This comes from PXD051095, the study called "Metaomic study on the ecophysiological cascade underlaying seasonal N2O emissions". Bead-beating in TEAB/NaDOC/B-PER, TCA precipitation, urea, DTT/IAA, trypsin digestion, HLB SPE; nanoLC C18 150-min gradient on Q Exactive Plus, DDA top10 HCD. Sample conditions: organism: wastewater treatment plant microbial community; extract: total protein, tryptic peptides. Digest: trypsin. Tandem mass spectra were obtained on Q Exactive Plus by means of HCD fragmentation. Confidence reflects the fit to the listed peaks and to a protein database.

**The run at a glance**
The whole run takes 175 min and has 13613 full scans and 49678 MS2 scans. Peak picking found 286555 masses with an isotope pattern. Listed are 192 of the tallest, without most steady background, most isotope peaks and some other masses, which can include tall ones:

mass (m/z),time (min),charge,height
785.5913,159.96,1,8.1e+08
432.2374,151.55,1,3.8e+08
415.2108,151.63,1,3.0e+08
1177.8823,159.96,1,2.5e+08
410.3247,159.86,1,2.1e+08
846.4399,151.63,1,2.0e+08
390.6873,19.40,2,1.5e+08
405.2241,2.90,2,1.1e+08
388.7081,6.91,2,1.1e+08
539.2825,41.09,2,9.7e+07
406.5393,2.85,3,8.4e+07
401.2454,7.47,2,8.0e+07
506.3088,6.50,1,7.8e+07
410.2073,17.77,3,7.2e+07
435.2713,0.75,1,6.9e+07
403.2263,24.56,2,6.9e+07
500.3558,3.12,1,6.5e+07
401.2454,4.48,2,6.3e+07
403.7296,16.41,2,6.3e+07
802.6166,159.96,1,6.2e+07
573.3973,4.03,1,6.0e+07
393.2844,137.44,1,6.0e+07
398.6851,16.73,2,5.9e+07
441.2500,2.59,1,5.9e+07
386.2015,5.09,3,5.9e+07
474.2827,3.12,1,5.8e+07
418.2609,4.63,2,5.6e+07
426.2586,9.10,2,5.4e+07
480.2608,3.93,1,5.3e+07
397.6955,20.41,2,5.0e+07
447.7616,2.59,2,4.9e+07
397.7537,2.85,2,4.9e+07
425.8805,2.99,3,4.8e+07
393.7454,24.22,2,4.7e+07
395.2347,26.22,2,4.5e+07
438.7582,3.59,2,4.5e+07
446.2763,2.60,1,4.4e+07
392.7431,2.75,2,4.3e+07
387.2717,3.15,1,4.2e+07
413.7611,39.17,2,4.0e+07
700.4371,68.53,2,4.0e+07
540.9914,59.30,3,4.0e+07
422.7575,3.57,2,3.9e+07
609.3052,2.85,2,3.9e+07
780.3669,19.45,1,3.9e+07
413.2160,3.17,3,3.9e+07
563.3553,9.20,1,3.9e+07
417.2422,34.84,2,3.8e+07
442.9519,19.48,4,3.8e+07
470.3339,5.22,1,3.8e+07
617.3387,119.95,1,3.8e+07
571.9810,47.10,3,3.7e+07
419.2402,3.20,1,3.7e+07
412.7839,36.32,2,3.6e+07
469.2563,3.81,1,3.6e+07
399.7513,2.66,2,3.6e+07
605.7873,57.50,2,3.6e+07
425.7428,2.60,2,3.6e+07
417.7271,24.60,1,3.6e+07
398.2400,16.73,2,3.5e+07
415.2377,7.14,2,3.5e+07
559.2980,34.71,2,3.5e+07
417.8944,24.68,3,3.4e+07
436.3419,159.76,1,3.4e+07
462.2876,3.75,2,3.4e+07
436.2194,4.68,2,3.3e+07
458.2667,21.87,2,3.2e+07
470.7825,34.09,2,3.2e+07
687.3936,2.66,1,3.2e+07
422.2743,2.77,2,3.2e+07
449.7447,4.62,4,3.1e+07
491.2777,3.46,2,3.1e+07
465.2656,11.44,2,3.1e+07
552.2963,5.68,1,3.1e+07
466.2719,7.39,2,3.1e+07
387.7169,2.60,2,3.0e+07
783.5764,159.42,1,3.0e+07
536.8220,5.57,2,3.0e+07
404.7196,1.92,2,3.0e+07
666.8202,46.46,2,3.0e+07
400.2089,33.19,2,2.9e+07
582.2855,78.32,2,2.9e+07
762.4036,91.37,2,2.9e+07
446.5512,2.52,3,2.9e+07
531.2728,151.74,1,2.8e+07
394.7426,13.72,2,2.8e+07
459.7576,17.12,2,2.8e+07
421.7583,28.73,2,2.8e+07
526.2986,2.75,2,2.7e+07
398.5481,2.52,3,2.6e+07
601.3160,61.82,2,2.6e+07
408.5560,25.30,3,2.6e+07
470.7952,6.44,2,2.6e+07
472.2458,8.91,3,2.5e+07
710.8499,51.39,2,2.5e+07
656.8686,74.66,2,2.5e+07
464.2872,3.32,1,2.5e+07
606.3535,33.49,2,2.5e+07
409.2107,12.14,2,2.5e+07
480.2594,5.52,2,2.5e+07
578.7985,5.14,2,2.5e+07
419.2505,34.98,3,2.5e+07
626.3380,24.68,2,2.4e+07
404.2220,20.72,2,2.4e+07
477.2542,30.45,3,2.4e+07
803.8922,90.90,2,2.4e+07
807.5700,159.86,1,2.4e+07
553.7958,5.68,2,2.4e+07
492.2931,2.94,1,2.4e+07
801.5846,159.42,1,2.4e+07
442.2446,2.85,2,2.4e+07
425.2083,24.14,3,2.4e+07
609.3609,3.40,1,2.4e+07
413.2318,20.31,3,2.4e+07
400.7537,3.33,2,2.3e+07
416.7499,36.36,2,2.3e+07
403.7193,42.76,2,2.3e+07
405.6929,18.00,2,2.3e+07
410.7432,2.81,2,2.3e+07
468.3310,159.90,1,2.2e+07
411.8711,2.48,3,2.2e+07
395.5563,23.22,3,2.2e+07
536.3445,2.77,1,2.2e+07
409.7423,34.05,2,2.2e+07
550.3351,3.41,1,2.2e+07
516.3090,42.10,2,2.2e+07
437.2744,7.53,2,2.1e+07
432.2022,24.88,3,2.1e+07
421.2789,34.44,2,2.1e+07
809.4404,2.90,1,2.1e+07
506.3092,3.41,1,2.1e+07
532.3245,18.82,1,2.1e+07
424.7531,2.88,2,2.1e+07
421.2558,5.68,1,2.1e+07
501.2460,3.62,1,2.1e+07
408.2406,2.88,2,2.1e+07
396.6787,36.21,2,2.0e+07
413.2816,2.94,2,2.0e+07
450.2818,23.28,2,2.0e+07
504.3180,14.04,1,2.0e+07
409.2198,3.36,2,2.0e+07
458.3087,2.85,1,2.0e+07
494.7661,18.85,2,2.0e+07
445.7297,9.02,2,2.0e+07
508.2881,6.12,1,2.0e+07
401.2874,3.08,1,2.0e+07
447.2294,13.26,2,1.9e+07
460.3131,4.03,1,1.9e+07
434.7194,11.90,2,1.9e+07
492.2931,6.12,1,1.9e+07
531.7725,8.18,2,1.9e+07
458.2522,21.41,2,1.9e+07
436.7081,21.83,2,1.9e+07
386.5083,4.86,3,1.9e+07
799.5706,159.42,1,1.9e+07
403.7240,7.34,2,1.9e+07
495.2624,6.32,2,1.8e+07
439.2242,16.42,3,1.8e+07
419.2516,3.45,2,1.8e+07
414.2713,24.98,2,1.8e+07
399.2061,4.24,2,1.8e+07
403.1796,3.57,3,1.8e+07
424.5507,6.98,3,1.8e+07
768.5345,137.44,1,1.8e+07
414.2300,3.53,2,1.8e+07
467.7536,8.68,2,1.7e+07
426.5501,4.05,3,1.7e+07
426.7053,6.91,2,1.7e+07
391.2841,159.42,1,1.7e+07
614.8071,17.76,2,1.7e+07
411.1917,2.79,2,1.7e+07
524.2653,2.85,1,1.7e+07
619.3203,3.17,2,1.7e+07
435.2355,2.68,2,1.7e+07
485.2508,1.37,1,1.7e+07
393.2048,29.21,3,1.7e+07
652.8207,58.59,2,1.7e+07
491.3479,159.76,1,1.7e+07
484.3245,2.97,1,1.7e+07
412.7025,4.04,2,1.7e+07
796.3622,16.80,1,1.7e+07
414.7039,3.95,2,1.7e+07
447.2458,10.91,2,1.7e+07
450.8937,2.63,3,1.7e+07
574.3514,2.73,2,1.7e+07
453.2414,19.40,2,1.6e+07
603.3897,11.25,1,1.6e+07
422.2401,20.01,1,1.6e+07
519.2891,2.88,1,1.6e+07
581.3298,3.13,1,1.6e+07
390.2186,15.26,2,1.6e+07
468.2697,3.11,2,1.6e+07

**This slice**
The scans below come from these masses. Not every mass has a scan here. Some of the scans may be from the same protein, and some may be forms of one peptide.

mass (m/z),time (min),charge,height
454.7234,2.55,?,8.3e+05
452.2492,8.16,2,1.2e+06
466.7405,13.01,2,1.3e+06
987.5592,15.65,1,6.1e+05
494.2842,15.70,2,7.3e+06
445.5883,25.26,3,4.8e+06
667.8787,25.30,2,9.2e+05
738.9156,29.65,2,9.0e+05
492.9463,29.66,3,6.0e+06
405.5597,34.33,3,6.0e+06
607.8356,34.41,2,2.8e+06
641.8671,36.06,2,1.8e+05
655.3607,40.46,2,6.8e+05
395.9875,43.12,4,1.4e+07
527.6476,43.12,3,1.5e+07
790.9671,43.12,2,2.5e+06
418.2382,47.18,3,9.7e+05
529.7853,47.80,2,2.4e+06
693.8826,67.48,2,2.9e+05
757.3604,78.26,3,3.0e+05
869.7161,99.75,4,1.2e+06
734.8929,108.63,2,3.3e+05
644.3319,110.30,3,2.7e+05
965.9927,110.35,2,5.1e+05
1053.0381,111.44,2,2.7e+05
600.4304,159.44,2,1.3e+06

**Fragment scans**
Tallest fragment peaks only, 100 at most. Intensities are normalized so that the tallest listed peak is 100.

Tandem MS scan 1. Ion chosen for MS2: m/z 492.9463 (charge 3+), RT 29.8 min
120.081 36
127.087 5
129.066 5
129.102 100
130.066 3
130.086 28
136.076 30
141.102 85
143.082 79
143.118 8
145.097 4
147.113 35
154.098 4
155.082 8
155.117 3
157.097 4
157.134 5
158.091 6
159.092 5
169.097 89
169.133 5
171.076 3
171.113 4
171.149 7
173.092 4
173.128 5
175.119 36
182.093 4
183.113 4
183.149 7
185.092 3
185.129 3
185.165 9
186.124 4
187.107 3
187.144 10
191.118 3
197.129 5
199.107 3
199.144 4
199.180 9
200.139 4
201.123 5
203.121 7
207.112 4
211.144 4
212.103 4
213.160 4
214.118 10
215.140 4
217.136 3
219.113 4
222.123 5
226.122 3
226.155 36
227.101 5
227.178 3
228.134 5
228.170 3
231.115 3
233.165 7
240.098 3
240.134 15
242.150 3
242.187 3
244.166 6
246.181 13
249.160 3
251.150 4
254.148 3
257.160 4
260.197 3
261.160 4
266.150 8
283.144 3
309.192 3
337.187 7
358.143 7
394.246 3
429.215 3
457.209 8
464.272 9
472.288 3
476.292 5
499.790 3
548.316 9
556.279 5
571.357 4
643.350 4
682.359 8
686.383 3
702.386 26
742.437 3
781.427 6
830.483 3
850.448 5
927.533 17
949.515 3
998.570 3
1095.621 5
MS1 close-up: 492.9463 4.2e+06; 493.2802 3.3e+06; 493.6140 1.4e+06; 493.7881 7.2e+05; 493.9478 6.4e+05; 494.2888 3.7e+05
Peak annotations: 129.102 y1-H2O; 130.086 y1-NH3; 143.082 b2; 147.113 y1; 173.128 y3++; 186.124 a3; 214.118 b3; 228.170 y2-H2O; 240.134 internal AAP; 246.181 y2; 266.150 internal PAP; 337.187 internal APAP; 358.143 internal PEM; 394.246 internal PAPK; 457.209 internal PEMV; 464.272 y8++; 476.292 y4; 499.790 y9++; 548.316 y10++; 556.279 internal PEMVV; 682.359 internal PKPEMV; 702.386 y6; 830.483 y7; 927.533 y8; 998.570 y9; 1095.621 y10
What it could be:
1. AAAPAPAPKPEMVVK 99%
Source protein: a variant or close relative of Leucine-, isoleucine-, valine-, threonine-, and alanine-binding protein (ACCUM_0680, A0A5S4ETG5, Candidatus Accumulibacter)

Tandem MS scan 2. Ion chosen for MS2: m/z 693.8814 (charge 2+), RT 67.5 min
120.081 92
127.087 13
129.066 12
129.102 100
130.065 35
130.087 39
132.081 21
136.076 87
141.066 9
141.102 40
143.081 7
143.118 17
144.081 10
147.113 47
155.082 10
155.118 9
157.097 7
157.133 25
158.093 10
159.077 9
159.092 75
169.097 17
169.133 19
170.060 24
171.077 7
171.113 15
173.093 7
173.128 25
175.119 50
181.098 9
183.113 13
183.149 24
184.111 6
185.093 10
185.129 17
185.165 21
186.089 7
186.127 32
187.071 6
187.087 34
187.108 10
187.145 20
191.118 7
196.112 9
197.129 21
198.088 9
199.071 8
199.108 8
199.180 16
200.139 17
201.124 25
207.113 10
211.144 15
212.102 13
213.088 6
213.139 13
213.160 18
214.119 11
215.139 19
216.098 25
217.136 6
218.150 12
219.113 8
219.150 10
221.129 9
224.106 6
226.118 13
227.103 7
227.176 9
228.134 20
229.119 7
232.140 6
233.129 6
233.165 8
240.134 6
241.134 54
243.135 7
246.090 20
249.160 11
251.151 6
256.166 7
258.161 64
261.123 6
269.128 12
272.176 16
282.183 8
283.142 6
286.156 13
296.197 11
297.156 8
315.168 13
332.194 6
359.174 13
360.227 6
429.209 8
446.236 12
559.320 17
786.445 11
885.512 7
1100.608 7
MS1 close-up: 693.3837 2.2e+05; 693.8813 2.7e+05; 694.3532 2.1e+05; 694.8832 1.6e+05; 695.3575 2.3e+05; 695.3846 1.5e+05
Peak annotations: 129.102 y1-H2O; 130.087 y1-NH3; 147.113 y1; 159.092 immonium W; 200.139 y2-H2O; 201.124 y2-NH3; 218.150 y2; 258.161 a2; 286.156 b2; 315.168 y3-NH3; 332.194 y3; 429.209 y4-NH3; 446.236 y4; 559.320 y5; 786.445 y7; 885.512 y8; 1100.608 y10
What it could be:
1. WVTNVNILNNAK via the M+1 peak 99%
Source protein: Nitrate oxidoreductase, alpha subunit (nxrA, A0ABM8RCK9, Nitrospira defluvii)

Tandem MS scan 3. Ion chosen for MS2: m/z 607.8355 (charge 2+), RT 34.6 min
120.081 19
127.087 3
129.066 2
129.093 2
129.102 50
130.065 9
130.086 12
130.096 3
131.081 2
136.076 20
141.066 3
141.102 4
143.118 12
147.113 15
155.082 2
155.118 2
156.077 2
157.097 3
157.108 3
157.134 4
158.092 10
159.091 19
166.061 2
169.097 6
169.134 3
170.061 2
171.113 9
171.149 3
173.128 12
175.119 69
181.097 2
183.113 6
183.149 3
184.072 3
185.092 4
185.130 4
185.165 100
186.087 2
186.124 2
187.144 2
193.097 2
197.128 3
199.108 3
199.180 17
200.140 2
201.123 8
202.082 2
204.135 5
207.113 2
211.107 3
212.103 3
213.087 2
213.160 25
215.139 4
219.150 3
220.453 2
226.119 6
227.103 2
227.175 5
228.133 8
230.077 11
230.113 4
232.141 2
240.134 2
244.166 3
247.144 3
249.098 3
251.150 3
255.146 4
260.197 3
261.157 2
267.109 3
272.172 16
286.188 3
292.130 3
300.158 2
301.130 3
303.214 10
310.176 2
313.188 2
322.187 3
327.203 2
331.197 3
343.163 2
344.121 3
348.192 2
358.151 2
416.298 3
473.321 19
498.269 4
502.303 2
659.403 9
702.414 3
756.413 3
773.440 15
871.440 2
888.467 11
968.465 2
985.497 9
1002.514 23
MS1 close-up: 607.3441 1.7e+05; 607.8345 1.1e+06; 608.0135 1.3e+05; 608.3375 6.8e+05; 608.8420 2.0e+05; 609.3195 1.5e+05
Peak annotations: 143.118 internal GI-CO; 157.108 y1-H2O; 158.092 y1-NH3; 159.091 immonium W; 171.113 internal GI; 175.119 y1; 185.165 a2; 200.140 internal LN-CO; 202.082 internal ND-CO; 213.160 b2; 228.133 internal LN; 230.077 internal ND; 286.188 y2-NH3; 301.130 internal NW; 303.214 y2; 310.176 b3-NH3; 327.203 b3; 343.163 internal LND; 344.121 internal NDN; 358.151 internal NWG; 416.298 y3; 473.321 y4; 659.403 y5; 756.413 y6-NH3; 773.440 y6; 871.440 y7-NH3; 888.467 y7; 1002.514 y8
What it could be:
1. VLNDNWGIKR 99%
Source protein: Glyceraldehyde-3-phosphate dehydrogenase (gap, A0ABX1TS48, Candidatus Accumulibacter)

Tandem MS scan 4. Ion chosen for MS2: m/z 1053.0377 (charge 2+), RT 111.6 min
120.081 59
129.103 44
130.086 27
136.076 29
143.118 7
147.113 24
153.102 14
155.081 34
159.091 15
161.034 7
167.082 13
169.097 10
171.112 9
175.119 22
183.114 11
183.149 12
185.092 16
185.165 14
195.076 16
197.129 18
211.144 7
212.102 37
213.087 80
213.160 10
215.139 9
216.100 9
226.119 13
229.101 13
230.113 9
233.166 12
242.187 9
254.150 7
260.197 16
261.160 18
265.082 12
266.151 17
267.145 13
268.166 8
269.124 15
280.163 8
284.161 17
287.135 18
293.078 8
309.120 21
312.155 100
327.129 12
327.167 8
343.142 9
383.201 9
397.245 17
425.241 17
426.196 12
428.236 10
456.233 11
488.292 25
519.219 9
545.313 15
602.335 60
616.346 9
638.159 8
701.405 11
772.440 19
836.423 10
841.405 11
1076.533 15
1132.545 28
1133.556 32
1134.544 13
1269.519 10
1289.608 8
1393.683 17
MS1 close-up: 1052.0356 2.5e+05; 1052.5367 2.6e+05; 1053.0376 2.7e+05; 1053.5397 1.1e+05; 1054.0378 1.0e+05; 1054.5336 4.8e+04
Peak annotations: 120.081 immonium F; 129.103 y1-H2O; 130.086 y1-NH3; 147.113 y1; 155.081 b2-H2O; 212.102 internal GGP; 242.187 y2-H2O; 260.197 y2; 269.124 b3-H2O; 287.135 b3; 312.155 internal PDV; 327.129 internal NPD; 343.142 internal GGPM; 425.241 internal PDVI; 426.196 internal NPDV; 488.292 y4; 545.313 y5; 602.335 y6; 701.405 y7; 772.440 y8; 841.405 b8-NH3; 1132.545 y12; 1133.556 y12 iso1
What it could be:
1. ATNPDVIFLGGMDAVGGPMLK via the M+2 peak 90%
Source protein: a variant or close relative of Leucine-, isoleucine-, valine-, threonine-, and alanine-binding protein (ACCUM_0680, A0A5S4ETG5, Candidatus Accumulibacter)

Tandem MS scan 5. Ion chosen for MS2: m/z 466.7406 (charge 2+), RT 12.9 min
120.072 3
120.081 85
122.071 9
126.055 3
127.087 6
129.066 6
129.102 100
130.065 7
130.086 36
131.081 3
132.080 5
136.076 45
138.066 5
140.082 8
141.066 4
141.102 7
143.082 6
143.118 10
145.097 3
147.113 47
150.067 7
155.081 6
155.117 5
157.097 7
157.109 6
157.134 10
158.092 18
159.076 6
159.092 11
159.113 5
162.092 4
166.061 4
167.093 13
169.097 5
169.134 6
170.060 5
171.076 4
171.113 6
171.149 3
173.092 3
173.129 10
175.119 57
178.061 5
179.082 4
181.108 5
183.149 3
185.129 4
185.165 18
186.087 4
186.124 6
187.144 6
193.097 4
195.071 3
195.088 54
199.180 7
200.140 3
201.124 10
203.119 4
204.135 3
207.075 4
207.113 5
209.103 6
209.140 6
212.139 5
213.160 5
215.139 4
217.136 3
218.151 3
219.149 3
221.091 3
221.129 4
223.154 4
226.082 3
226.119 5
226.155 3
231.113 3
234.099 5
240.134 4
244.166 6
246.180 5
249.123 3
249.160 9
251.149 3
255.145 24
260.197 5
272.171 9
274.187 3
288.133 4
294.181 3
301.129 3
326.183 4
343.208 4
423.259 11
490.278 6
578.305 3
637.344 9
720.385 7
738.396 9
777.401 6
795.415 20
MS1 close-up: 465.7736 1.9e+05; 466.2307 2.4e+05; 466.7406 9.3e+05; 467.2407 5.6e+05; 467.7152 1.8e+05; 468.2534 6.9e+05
Peak annotations: 120.081 immonium F; 157.109 y1-H2O; 158.092 y1-NH3; 167.093 a2; 175.119 y1; 195.088 b2; 255.145 y2-NH3; 272.171 y2; 326.183 y3-NH3; 343.208 y3; 490.278 y4; 637.344 y5; 720.385 y6-H2O; 738.396 y6; 777.401 y7-H2O; 795.415 y7
What it could be:
1. HGTFFAPR 99%
Source protein: L-glutamate gamma-semialdehyde dehydrogenase (ACCUM_2198, A0A5S4EIF2, Candidatus Accumulibacter)

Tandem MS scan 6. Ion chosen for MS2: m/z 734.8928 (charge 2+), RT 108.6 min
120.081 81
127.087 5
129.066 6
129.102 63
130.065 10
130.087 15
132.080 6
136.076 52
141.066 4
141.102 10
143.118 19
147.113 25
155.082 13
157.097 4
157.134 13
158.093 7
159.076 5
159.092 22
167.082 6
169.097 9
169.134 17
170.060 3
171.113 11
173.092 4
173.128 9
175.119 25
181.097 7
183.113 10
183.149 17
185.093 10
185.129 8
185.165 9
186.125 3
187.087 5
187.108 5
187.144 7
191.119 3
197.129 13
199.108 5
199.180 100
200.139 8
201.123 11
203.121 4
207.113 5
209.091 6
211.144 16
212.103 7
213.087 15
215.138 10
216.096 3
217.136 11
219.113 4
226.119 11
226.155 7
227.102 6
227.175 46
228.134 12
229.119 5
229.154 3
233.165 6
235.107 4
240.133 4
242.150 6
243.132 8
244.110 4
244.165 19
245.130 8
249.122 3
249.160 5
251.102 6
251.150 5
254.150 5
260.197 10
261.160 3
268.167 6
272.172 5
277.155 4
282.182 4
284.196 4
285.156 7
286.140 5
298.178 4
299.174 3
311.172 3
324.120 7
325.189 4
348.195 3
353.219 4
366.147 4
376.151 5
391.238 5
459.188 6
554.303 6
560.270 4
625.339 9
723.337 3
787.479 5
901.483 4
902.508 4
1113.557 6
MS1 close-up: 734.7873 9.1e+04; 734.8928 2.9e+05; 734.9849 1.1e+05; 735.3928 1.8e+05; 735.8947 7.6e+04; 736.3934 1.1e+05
Peak annotations: 129.102 y1-H2O; 130.087 y1-NH3; 136.076 immonium Y; 147.113 y1; 199.180 a2; 227.175 b2; 260.197 y2; 366.147 internal AYM; 376.151 internal PDY; 391.238 y3; 554.303 y4; 560.270 internal PDYLA; 625.339 y5; 723.337 internal PDYLAY; 901.483 y7; 1113.557 y9
What it could be:
1. LLEPDYLAYMLK 95%
Source protein: Glyceraldehyde-3-phosphate dehydrogenase (gap, A0ABX1TS48, Candidatus Accumulibacter)

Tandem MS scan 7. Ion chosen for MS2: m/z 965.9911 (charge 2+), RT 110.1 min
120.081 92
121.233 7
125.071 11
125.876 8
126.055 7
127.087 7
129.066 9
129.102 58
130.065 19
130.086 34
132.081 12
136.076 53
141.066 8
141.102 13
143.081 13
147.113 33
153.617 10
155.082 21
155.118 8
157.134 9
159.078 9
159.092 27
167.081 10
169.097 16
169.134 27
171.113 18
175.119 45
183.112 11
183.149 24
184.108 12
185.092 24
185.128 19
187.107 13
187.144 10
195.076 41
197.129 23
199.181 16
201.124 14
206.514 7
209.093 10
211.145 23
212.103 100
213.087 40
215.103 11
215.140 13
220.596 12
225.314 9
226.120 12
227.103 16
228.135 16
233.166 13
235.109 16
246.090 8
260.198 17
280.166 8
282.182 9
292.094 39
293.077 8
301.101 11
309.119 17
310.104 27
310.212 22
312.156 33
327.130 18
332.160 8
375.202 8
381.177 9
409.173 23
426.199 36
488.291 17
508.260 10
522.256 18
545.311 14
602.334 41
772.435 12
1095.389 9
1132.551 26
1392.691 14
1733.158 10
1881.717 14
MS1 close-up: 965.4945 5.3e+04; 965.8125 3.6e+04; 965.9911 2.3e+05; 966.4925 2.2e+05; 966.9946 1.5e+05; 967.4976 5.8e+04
Peak annotations: 120.081 immonium F; 129.102 y1-H2O; 130.086 y1-NH3; 147.113 y1; 184.108 a2; 195.076 b2-NH3; 212.103 b2; 228.135 internal LGG; 246.090 internal GGM; 260.198 y2; 309.119 b3-H2O; 310.104 b3-NH3; 312.156 internal PDV; 327.130 b3; 375.202 internal FLGG; 409.173 b4-NH3; 426.199 b4; 488.291 y4; 522.256 b5-NH3; 545.311 y5; 602.334 y6; 772.435 y8; 1132.551 y12; 1392.691 y14
What it could be:
1. NPDVIFLGGMDAVGGPMLK 99%
Source protein: Leucine-, isoleucine-, valine-, threonine-, and alanine-binding protein (ACCUM_0680, A0A5S4ETG5, Candidatus Accumulibacter)

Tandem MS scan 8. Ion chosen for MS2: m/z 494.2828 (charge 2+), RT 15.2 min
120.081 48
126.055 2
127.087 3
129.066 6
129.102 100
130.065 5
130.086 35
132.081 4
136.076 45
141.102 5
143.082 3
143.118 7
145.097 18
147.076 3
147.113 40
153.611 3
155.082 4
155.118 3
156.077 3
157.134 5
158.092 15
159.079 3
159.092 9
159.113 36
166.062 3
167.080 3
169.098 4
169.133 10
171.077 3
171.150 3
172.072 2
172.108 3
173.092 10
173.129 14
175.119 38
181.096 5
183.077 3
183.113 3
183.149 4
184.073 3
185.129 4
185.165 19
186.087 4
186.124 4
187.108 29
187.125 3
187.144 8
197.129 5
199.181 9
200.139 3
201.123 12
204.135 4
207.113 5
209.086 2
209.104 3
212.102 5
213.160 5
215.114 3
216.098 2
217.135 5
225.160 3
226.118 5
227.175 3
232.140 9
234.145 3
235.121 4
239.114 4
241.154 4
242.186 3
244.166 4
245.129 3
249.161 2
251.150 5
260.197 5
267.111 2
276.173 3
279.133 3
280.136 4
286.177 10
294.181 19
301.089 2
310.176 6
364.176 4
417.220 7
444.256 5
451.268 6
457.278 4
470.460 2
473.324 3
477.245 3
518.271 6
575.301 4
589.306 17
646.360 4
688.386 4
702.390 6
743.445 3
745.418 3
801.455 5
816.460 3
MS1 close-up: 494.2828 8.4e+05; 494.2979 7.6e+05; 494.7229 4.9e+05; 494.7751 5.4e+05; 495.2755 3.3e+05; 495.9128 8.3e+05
Peak annotations: 158.092 y1-NH3; 159.113 a2; 169.098 b2-H2O; 175.119 y1; 186.087 internal GGA; 187.108 b2; 215.114 y2-NH3; 216.098 internal TGG; 232.140 y2; 286.177 b3; 417.220 y5; 518.271 y6; 589.306 y7; 702.390 y8; 801.455 y9
What it could be:
1. SVVIATGGAGR 99%
Source protein: Fumarate reductase flavoprotein subunit (ACCUM_1531, A0A5S4EIZ8, Candidatus Accumulibacter)

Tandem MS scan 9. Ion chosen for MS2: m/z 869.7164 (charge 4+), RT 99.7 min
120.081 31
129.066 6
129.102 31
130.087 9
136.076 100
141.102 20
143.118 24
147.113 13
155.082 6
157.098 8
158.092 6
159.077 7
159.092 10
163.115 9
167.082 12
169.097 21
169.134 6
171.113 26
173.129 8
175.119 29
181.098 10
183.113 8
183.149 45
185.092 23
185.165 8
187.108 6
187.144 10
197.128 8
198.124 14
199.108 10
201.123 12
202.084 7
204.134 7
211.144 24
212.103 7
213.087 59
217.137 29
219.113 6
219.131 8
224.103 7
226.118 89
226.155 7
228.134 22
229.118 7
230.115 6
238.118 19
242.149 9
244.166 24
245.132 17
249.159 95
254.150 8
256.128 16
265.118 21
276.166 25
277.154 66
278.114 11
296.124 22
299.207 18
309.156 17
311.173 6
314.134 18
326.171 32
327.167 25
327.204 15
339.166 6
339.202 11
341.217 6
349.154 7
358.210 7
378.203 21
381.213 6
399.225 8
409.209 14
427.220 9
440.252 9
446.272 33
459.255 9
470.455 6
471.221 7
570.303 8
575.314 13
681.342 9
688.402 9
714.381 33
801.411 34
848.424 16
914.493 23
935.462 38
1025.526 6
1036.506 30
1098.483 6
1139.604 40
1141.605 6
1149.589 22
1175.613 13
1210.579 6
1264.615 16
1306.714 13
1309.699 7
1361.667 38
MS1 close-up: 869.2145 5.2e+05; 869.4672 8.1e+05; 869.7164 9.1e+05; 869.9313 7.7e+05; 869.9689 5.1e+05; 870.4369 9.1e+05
Peak annotations: 129.102 a2; 130.087 y1-NH3; 136.076 immonium Y; 147.113 y1; 157.098 b2; 226.155 y2-H2O; 244.166 y2; 358.210 y3; 459.255 y4; 570.303 y11++; 714.381 y7; 801.411 y8; 914.493 y9; 1025.526 y10-NH3; 1139.604 y11; 1309.699 y13
What it could be:
1. VGVVGHLNSGTTIPASSIYNQAGLPQISPSATNPK 90%
Source protein: a variant or close relative of Leucine-, isoleucine-, valine-, threonine-, and alanine-binding protein (ACCUM_0680, A0A5S4ETG5, Candidatus Accumulibacter)

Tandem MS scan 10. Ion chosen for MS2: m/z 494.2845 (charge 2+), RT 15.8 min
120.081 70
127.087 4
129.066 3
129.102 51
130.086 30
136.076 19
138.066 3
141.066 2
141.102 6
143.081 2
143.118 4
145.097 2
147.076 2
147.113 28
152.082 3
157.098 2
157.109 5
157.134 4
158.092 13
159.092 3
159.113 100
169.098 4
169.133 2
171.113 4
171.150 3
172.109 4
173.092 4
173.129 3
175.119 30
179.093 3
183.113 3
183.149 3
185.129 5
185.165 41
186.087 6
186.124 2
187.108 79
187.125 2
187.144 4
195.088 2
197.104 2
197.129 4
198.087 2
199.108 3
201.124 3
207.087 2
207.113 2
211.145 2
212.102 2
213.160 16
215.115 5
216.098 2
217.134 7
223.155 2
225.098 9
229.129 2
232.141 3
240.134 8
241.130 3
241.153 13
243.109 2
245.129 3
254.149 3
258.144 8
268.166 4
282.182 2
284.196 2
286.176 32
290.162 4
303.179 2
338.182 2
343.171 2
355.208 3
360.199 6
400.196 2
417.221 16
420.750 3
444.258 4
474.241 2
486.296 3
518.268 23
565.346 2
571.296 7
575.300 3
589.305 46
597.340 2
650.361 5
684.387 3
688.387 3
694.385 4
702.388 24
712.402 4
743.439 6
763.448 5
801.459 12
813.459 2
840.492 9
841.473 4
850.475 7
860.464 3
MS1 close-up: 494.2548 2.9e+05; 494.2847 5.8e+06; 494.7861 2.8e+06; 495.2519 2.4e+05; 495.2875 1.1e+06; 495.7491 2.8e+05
The same precursor as scan 8. The peaks in common include scan 8's b3, y1, y2, y5, y6, y7, y8 and y9.
Peak annotations: 129.066 internal GA; 145.097 internal AT-CO; 157.109 y1-H2O; 157.134 internal IA-CO; 158.092 y1-NH3; 159.113 a2; 169.098 b2-H2O; 173.092 internal AT; 175.119 y1; 185.129 internal IA; 185.165 internal VI-CO; 186.087 internal GGA; 187.108 b2; 198.087 internal TGG-H2O; 213.160 internal VI; 215.115 y2-NH3; 216.098 internal TGG; 232.141 y2; 243.109 internal GGAG; 268.166 b3-H2O; 284.196 internal VIA; 286.176 b3; 303.179 y3; 343.171 y4-NH3; 360.199 y4; 400.196 y5-NH3; 417.221 y5; 518.268 y6; 571.296 y7-H2O; 589.305 y7; 702.388 y8; 801.459 y9
What it could be:
1. SVVIATGGAGR 99%
Source protein: Fumarate reductase flavoprotein subunit (ACCUM_1531, A0A5S4EIZ8, Candidatus Accumulibacter)

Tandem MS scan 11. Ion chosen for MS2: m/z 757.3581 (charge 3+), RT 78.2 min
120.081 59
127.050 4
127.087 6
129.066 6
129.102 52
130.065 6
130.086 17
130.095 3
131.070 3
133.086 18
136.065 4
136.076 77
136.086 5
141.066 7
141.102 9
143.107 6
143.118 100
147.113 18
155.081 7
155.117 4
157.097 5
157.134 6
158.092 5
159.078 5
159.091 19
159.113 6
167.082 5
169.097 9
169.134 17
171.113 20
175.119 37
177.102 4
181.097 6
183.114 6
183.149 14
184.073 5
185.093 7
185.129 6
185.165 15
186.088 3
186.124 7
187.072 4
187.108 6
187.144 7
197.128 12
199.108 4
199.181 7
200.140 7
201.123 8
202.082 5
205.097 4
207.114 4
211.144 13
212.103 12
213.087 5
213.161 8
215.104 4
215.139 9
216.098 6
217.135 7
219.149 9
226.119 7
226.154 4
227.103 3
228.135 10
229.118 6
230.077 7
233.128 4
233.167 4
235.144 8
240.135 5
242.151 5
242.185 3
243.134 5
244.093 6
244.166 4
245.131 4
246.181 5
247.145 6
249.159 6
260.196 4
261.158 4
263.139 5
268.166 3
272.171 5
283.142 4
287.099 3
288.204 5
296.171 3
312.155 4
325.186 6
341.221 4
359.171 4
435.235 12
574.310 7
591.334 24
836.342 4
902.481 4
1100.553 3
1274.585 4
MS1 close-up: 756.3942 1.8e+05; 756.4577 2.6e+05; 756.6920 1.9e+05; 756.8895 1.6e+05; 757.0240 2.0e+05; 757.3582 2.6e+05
Peak annotations: 120.081 immonium F; 136.076 immonium Y; 143.118 a2; 158.092 y1-NH3; 171.113 b2; 175.119 y1; 287.099 internal DGN; 296.171 y4++; 312.155 internal PVD; 435.235 y3; 574.310 y4-NH3; 591.334 y4; 902.481 y7
What it could be:
1. GIN[Deamidated]DGDYVFVDGNPVDRPYR via the M+1 peak 25%
2. GINDGDYVFVDGN[Deamidated]PVDRPYR via the M+1 peak 10%
Source protein: Nitrate oxidoreductase, alpha subunit (nxrA, A0ABM8RCK9, Nitrospira defluvii), if the peptide is right

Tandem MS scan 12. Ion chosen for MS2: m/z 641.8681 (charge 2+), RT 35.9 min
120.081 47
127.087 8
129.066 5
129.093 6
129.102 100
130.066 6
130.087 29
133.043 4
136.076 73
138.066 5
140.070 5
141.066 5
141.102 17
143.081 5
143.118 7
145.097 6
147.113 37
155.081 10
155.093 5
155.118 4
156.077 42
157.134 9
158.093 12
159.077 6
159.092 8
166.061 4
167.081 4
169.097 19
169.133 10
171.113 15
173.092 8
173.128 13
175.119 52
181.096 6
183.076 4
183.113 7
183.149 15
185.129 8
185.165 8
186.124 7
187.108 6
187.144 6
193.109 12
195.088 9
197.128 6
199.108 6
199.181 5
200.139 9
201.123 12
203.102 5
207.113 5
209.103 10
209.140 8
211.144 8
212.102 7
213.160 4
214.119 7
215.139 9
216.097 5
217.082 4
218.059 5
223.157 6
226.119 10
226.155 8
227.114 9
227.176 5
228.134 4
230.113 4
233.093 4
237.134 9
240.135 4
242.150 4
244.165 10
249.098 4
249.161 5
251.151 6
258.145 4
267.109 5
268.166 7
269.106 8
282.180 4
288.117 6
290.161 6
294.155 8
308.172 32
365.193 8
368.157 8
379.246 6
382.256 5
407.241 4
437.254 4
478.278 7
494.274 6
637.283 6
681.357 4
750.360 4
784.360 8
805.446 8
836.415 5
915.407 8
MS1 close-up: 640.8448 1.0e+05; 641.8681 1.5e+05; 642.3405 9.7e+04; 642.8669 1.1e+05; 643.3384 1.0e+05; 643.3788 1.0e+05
Peak annotations: 138.066 y1-H2O; 143.118 a2; 156.077 y1; 171.113 b2; 209.103 y2-H2O; 227.114 y2; 290.161 b3-H2O; 308.172 b3; 379.246 a4; 407.241 b4; 437.254 y4; 478.278 b5; 494.274 y5
What it could be:
1. IGHVAPLTGPIAH 80%
Source protein: Leucine-, isoleucine-, valine-, threonine-, and alanine-binding protein (ACCUM_0680, A0A5S4ETG5, Candidatus Accumulibacter), if the peptide is right

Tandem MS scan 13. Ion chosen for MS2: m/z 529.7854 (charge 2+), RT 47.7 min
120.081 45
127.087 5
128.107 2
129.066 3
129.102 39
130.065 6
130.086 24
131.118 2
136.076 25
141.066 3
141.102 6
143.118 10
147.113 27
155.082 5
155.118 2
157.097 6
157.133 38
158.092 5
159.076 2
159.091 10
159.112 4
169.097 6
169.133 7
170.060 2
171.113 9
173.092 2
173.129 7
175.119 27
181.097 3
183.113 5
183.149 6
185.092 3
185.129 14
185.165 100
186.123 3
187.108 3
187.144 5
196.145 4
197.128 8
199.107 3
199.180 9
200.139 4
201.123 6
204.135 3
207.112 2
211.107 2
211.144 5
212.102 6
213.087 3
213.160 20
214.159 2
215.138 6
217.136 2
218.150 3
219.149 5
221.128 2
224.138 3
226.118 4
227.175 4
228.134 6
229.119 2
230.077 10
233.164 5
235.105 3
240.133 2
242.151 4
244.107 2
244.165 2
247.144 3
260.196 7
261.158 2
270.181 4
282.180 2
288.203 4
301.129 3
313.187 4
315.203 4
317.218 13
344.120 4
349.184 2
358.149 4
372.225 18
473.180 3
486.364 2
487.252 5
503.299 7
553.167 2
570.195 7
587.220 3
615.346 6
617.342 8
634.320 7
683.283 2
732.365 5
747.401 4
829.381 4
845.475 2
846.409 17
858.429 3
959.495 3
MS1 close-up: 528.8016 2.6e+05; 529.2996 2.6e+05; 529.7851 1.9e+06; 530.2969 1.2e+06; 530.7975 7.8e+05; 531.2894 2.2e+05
Relative to scan 3, the neutral mass is about 156.10 Da lighter. Shared peaks include scan 3's b2. Shifted by that mass: scan 3's y2 to 147.113 (y1 here), y3 to 260.196 (y2 here), y4 to 317.218 (y3 here), y5 to 503.299 (y4 here), y6 to 617.342 (y5 here).
Peak annotations: 129.102 y1-H2O; 130.086 y1-NH3; 147.113 y1; 159.091 immonium W; 185.165 a2; 213.160 b2; 260.196 y2; 317.218 y3; 344.120 internal NDN; 358.149 internal NWG; 473.180 internal DNWG; 503.299 y4; 617.342 y5; 732.365 y6; 829.381 y7-NH3; 846.409 y7; 959.495 y8
What it could be:
1. VLNDNWGIK 99%
Source protein: Glyceraldehyde-3-phosphate dehydrogenase (gap, A0ABX1TS48, Candidatus Accumulibacter)

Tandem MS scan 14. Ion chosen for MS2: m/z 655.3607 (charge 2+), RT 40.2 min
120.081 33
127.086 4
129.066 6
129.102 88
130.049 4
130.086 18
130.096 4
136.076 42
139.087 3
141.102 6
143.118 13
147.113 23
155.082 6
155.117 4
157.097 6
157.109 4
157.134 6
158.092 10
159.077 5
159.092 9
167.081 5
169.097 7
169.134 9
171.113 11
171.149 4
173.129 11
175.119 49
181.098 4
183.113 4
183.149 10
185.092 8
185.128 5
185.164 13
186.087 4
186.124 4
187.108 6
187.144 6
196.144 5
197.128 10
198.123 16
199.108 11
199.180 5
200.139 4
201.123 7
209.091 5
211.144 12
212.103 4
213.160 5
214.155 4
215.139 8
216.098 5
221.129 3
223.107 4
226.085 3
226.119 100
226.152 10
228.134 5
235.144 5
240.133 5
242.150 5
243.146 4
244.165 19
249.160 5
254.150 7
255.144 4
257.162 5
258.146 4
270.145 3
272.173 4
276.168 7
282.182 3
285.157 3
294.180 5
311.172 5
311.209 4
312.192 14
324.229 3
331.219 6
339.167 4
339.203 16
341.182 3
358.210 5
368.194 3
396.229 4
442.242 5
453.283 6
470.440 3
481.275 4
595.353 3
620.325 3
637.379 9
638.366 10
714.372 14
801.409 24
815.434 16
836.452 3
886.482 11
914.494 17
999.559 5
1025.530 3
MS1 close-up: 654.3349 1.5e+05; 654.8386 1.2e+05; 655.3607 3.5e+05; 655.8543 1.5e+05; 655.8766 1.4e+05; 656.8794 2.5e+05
Compared with scan 9, this peptide measures about 2166.13 Da lighter. Recurring here: scan 9's y1, y2, y3, y7, y8 and y9.
Peak annotations: 129.102 y1-H2O; 130.086 y1-NH3; 143.118 a2; 147.113 y1; 171.113 b2; 244.165 y2; 341.182 y3-NH3; 358.210 y3; 396.229 b4; 714.372 y7; 801.409 y8; 914.494 y9; 1025.530 y10-NH3
What it could be:
1. GLPQISPSATNPK 99%
Source protein: Leucine-, isoleucine-, valine-, threonine-, and alanine-binding protein (ACCUM_0680, A0A5S4ETG5, Candidatus Accumulibacter)

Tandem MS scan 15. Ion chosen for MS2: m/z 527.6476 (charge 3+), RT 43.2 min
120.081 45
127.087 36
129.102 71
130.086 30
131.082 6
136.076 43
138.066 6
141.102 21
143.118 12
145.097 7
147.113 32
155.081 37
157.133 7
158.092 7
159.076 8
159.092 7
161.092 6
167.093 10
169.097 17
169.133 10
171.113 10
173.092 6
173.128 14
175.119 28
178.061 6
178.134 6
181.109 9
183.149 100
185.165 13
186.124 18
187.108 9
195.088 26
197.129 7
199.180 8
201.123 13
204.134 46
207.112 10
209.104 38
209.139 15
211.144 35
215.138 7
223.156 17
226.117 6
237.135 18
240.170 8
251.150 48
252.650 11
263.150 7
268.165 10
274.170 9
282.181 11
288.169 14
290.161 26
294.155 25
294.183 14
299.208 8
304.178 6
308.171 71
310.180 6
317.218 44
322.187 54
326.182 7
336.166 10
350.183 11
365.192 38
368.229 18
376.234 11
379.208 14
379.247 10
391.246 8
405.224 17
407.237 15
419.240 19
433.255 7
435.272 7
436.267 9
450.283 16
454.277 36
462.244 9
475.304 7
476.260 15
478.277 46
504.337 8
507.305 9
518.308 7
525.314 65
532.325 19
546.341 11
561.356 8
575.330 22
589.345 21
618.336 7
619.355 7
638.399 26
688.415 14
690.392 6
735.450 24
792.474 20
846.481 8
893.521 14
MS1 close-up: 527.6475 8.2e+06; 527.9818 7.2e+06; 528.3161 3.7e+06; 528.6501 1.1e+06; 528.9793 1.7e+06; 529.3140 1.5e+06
Peak annotations: 129.102 y1-H2O; 130.086 y1-NH3; 143.118 a2; 147.113 y1; 171.113 b2; 186.124 y2-H2O; 187.108 y2-NH3; 204.134 y2; 268.165 internal VAP; 282.181 internal APL; 288.169 b6++; 290.161 b3-H2O; 294.155 internal GHV; 299.208 y3-H2O; 308.171 b3; 317.218 y3; 322.187 internal IAH; 365.192 internal GHVA; 368.229 y7++; 379.208 internal AHLG; 379.247 a4; 405.224 internal HVAP; 407.237 b4; 419.240 internal PIAH; 435.272 internal IAHL; 436.267 y4-H2O; 450.283 a5; 454.277 y4; 478.277 b5; 525.314 y5; 532.325 internal PIAHL; 575.330 b6; 589.345 internal PIAHLG; 638.399 y6; 688.415 b7; 735.450 y7; 792.474 y8; 846.481 b9; 893.521 y9
What it could be:
1. IGHVAPLTGPIAHLGK 99%
Source protein: Leucine-, isoleucine-, valine-, threonine-, and alanine-binding protein (ACCUM_0680, A0A5S4ETG5, Candidatus Accumulibacter)

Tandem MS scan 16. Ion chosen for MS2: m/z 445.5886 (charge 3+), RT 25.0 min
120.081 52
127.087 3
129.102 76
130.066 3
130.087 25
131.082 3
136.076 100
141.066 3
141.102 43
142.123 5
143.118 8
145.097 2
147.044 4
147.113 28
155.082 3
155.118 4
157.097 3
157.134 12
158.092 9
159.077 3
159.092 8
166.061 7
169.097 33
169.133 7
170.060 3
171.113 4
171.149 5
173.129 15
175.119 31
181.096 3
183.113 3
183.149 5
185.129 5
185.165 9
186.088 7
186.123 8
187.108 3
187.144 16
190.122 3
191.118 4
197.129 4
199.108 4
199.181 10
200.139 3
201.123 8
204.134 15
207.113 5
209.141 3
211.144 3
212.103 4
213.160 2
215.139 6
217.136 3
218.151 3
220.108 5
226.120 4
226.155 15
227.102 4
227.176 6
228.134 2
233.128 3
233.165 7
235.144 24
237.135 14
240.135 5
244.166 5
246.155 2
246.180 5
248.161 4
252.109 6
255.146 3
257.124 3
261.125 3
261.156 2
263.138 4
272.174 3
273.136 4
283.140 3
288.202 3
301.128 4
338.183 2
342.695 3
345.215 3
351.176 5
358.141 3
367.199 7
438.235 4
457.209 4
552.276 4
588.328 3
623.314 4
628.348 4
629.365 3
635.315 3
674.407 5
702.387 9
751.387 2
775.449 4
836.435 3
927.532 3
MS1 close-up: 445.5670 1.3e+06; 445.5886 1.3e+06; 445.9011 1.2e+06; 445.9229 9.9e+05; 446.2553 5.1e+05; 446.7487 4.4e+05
Relative to scan 1, the neutral mass is about 142.07 Da lighter. The peaks in common include that scan's y1, y2, y3++, y6 and y8.
Peak annotations: 129.102 y1-H2O; 130.087 y1-NH3; 141.102 a2; 147.113 y1; 169.097 b2; 173.129 y3++; 240.135 b3; 246.180 y2; 342.695 y6-H2O++; 702.387 y6; 927.532 y8
What it could be:
1. APAPAPKPEMVVK 99%
Source protein: a variant or close relative of Leucine-, isoleucine-, valine-, threonine-, and alanine-binding protein (ACCUM_0680, A0A5S4ETG5, Candidatus Accumulibacter)

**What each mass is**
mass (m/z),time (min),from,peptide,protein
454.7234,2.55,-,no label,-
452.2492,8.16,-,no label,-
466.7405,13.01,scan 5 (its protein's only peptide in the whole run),HGTFFAPR,L-glutamate gamma-semialdehyde dehydrogenase (A0A5S4EIF2) (rests on one peptide)
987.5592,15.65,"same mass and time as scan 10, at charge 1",SVVIATGGAGR,Fumarate reductase flavoprotein subunit (A0A5S4EIZ8)
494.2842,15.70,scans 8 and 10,SVVIATGGAGR,Fumarate reductase flavoprotein subunit (A0A5S4EIZ8)
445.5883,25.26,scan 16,APAPAPKPEMVVK,"a variant or close relative of Leucine-, isoleucine-, valine-, threonine-, and alanine-binding protein (A0A5S4ETG5)"
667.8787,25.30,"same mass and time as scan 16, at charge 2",APAPAPKPEMVVK,"a variant or close relative of Leucine-, isoleucine-, valine-, threonine-, and alanine-binding protein (A0A5S4ETG5)"
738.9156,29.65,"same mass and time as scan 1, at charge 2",AAAPAPAPKPEMVVK,"a variant or close relative of Leucine-, isoleucine-, valine-, threonine-, and alanine-binding protein (A0A5S4ETG5)"
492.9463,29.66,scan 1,AAAPAPAPKPEMVVK,"a variant or close relative of Leucine-, isoleucine-, valine-, threonine-, and alanine-binding protein (A0A5S4ETG5)"
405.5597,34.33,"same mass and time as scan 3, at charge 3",VLNDNWGIKR,gap
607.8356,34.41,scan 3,VLNDNWGIKR,gap
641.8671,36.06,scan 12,IGHVAPLTGPIAH (uncertain),"Leucine-, isoleucine-, valine-, threonine-, and alanine-binding protein (A0A5S4ETG5), if the peptide is right"
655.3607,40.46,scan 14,GLPQISPSATNPK,"Leucine-, isoleucine-, valine-, threonine-, and alanine-binding protein (A0A5S4ETG5)"
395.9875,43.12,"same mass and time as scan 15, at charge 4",IGHVAPLTGPIAHLGK,"Leucine-, isoleucine-, valine-, threonine-, and alanine-binding protein (A0A5S4ETG5)"
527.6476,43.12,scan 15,IGHVAPLTGPIAHLGK,"Leucine-, isoleucine-, valine-, threonine-, and alanine-binding protein (A0A5S4ETG5)"
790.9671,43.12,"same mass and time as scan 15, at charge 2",IGHVAPLTGPIAHLGK,"Leucine-, isoleucine-, valine-, threonine-, and alanine-binding protein (A0A5S4ETG5)"
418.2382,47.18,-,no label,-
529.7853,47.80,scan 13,VLNDNWGIK,gap
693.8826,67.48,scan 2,WVTNVNILNNAK via the M+1 peak,nxrA
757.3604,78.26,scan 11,GIN[Deamidated]DGDYVFVDGNPVDRPYR via the M+1 peak (only a guess),"nxrA, if the peptide is right"
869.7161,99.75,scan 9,VGVVGHLNSGTTIPASSIYNQAGLPQISPSATNPK,"a variant or close relative of Leucine-, isoleucine-, valine-, threonine-, and alanine-binding protein (A0A5S4ETG5)"
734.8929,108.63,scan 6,LLEPDYLAYMLK,gap
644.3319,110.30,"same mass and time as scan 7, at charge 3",NPDVIFLGGMDAVGGPMLK,"Leucine-, isoleucine-, valine-, threonine-, and alanine-binding protein (A0A5S4ETG5)"
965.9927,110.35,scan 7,NPDVIFLGGMDAVGGPMLK,"Leucine-, isoleucine-, valine-, threonine-, and alanine-binding protein (A0A5S4ETG5)"
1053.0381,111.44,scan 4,ATNPDVIFLGGMDAVGGPMLK via the M+2 peak,"a variant or close relative of Leucine-, isoleucine-, valine-, threonine-, and alanine-binding protein (A0A5S4ETG5)"
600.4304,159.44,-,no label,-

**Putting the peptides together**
- Scans 1, 4, 7, 9, 14, 15 and 16: 7 peptides of Leucine-, isoleucine-, valine-, threonine-, and alanine-binding protein (ACCUM_0680, A0A5S4ETG5, Candidatus Accumulibacter) or of its close relatives. Scan 12 may belong here too.
- Scans 3, 6 and 13: 3 peptides of Glyceraldehyde-3-phosphate dehydrogenase (gap, A0ABX1TS48, Candidatus Accumulibacter). These scans cover residues 37-48 and 163-172 of its 333 residues.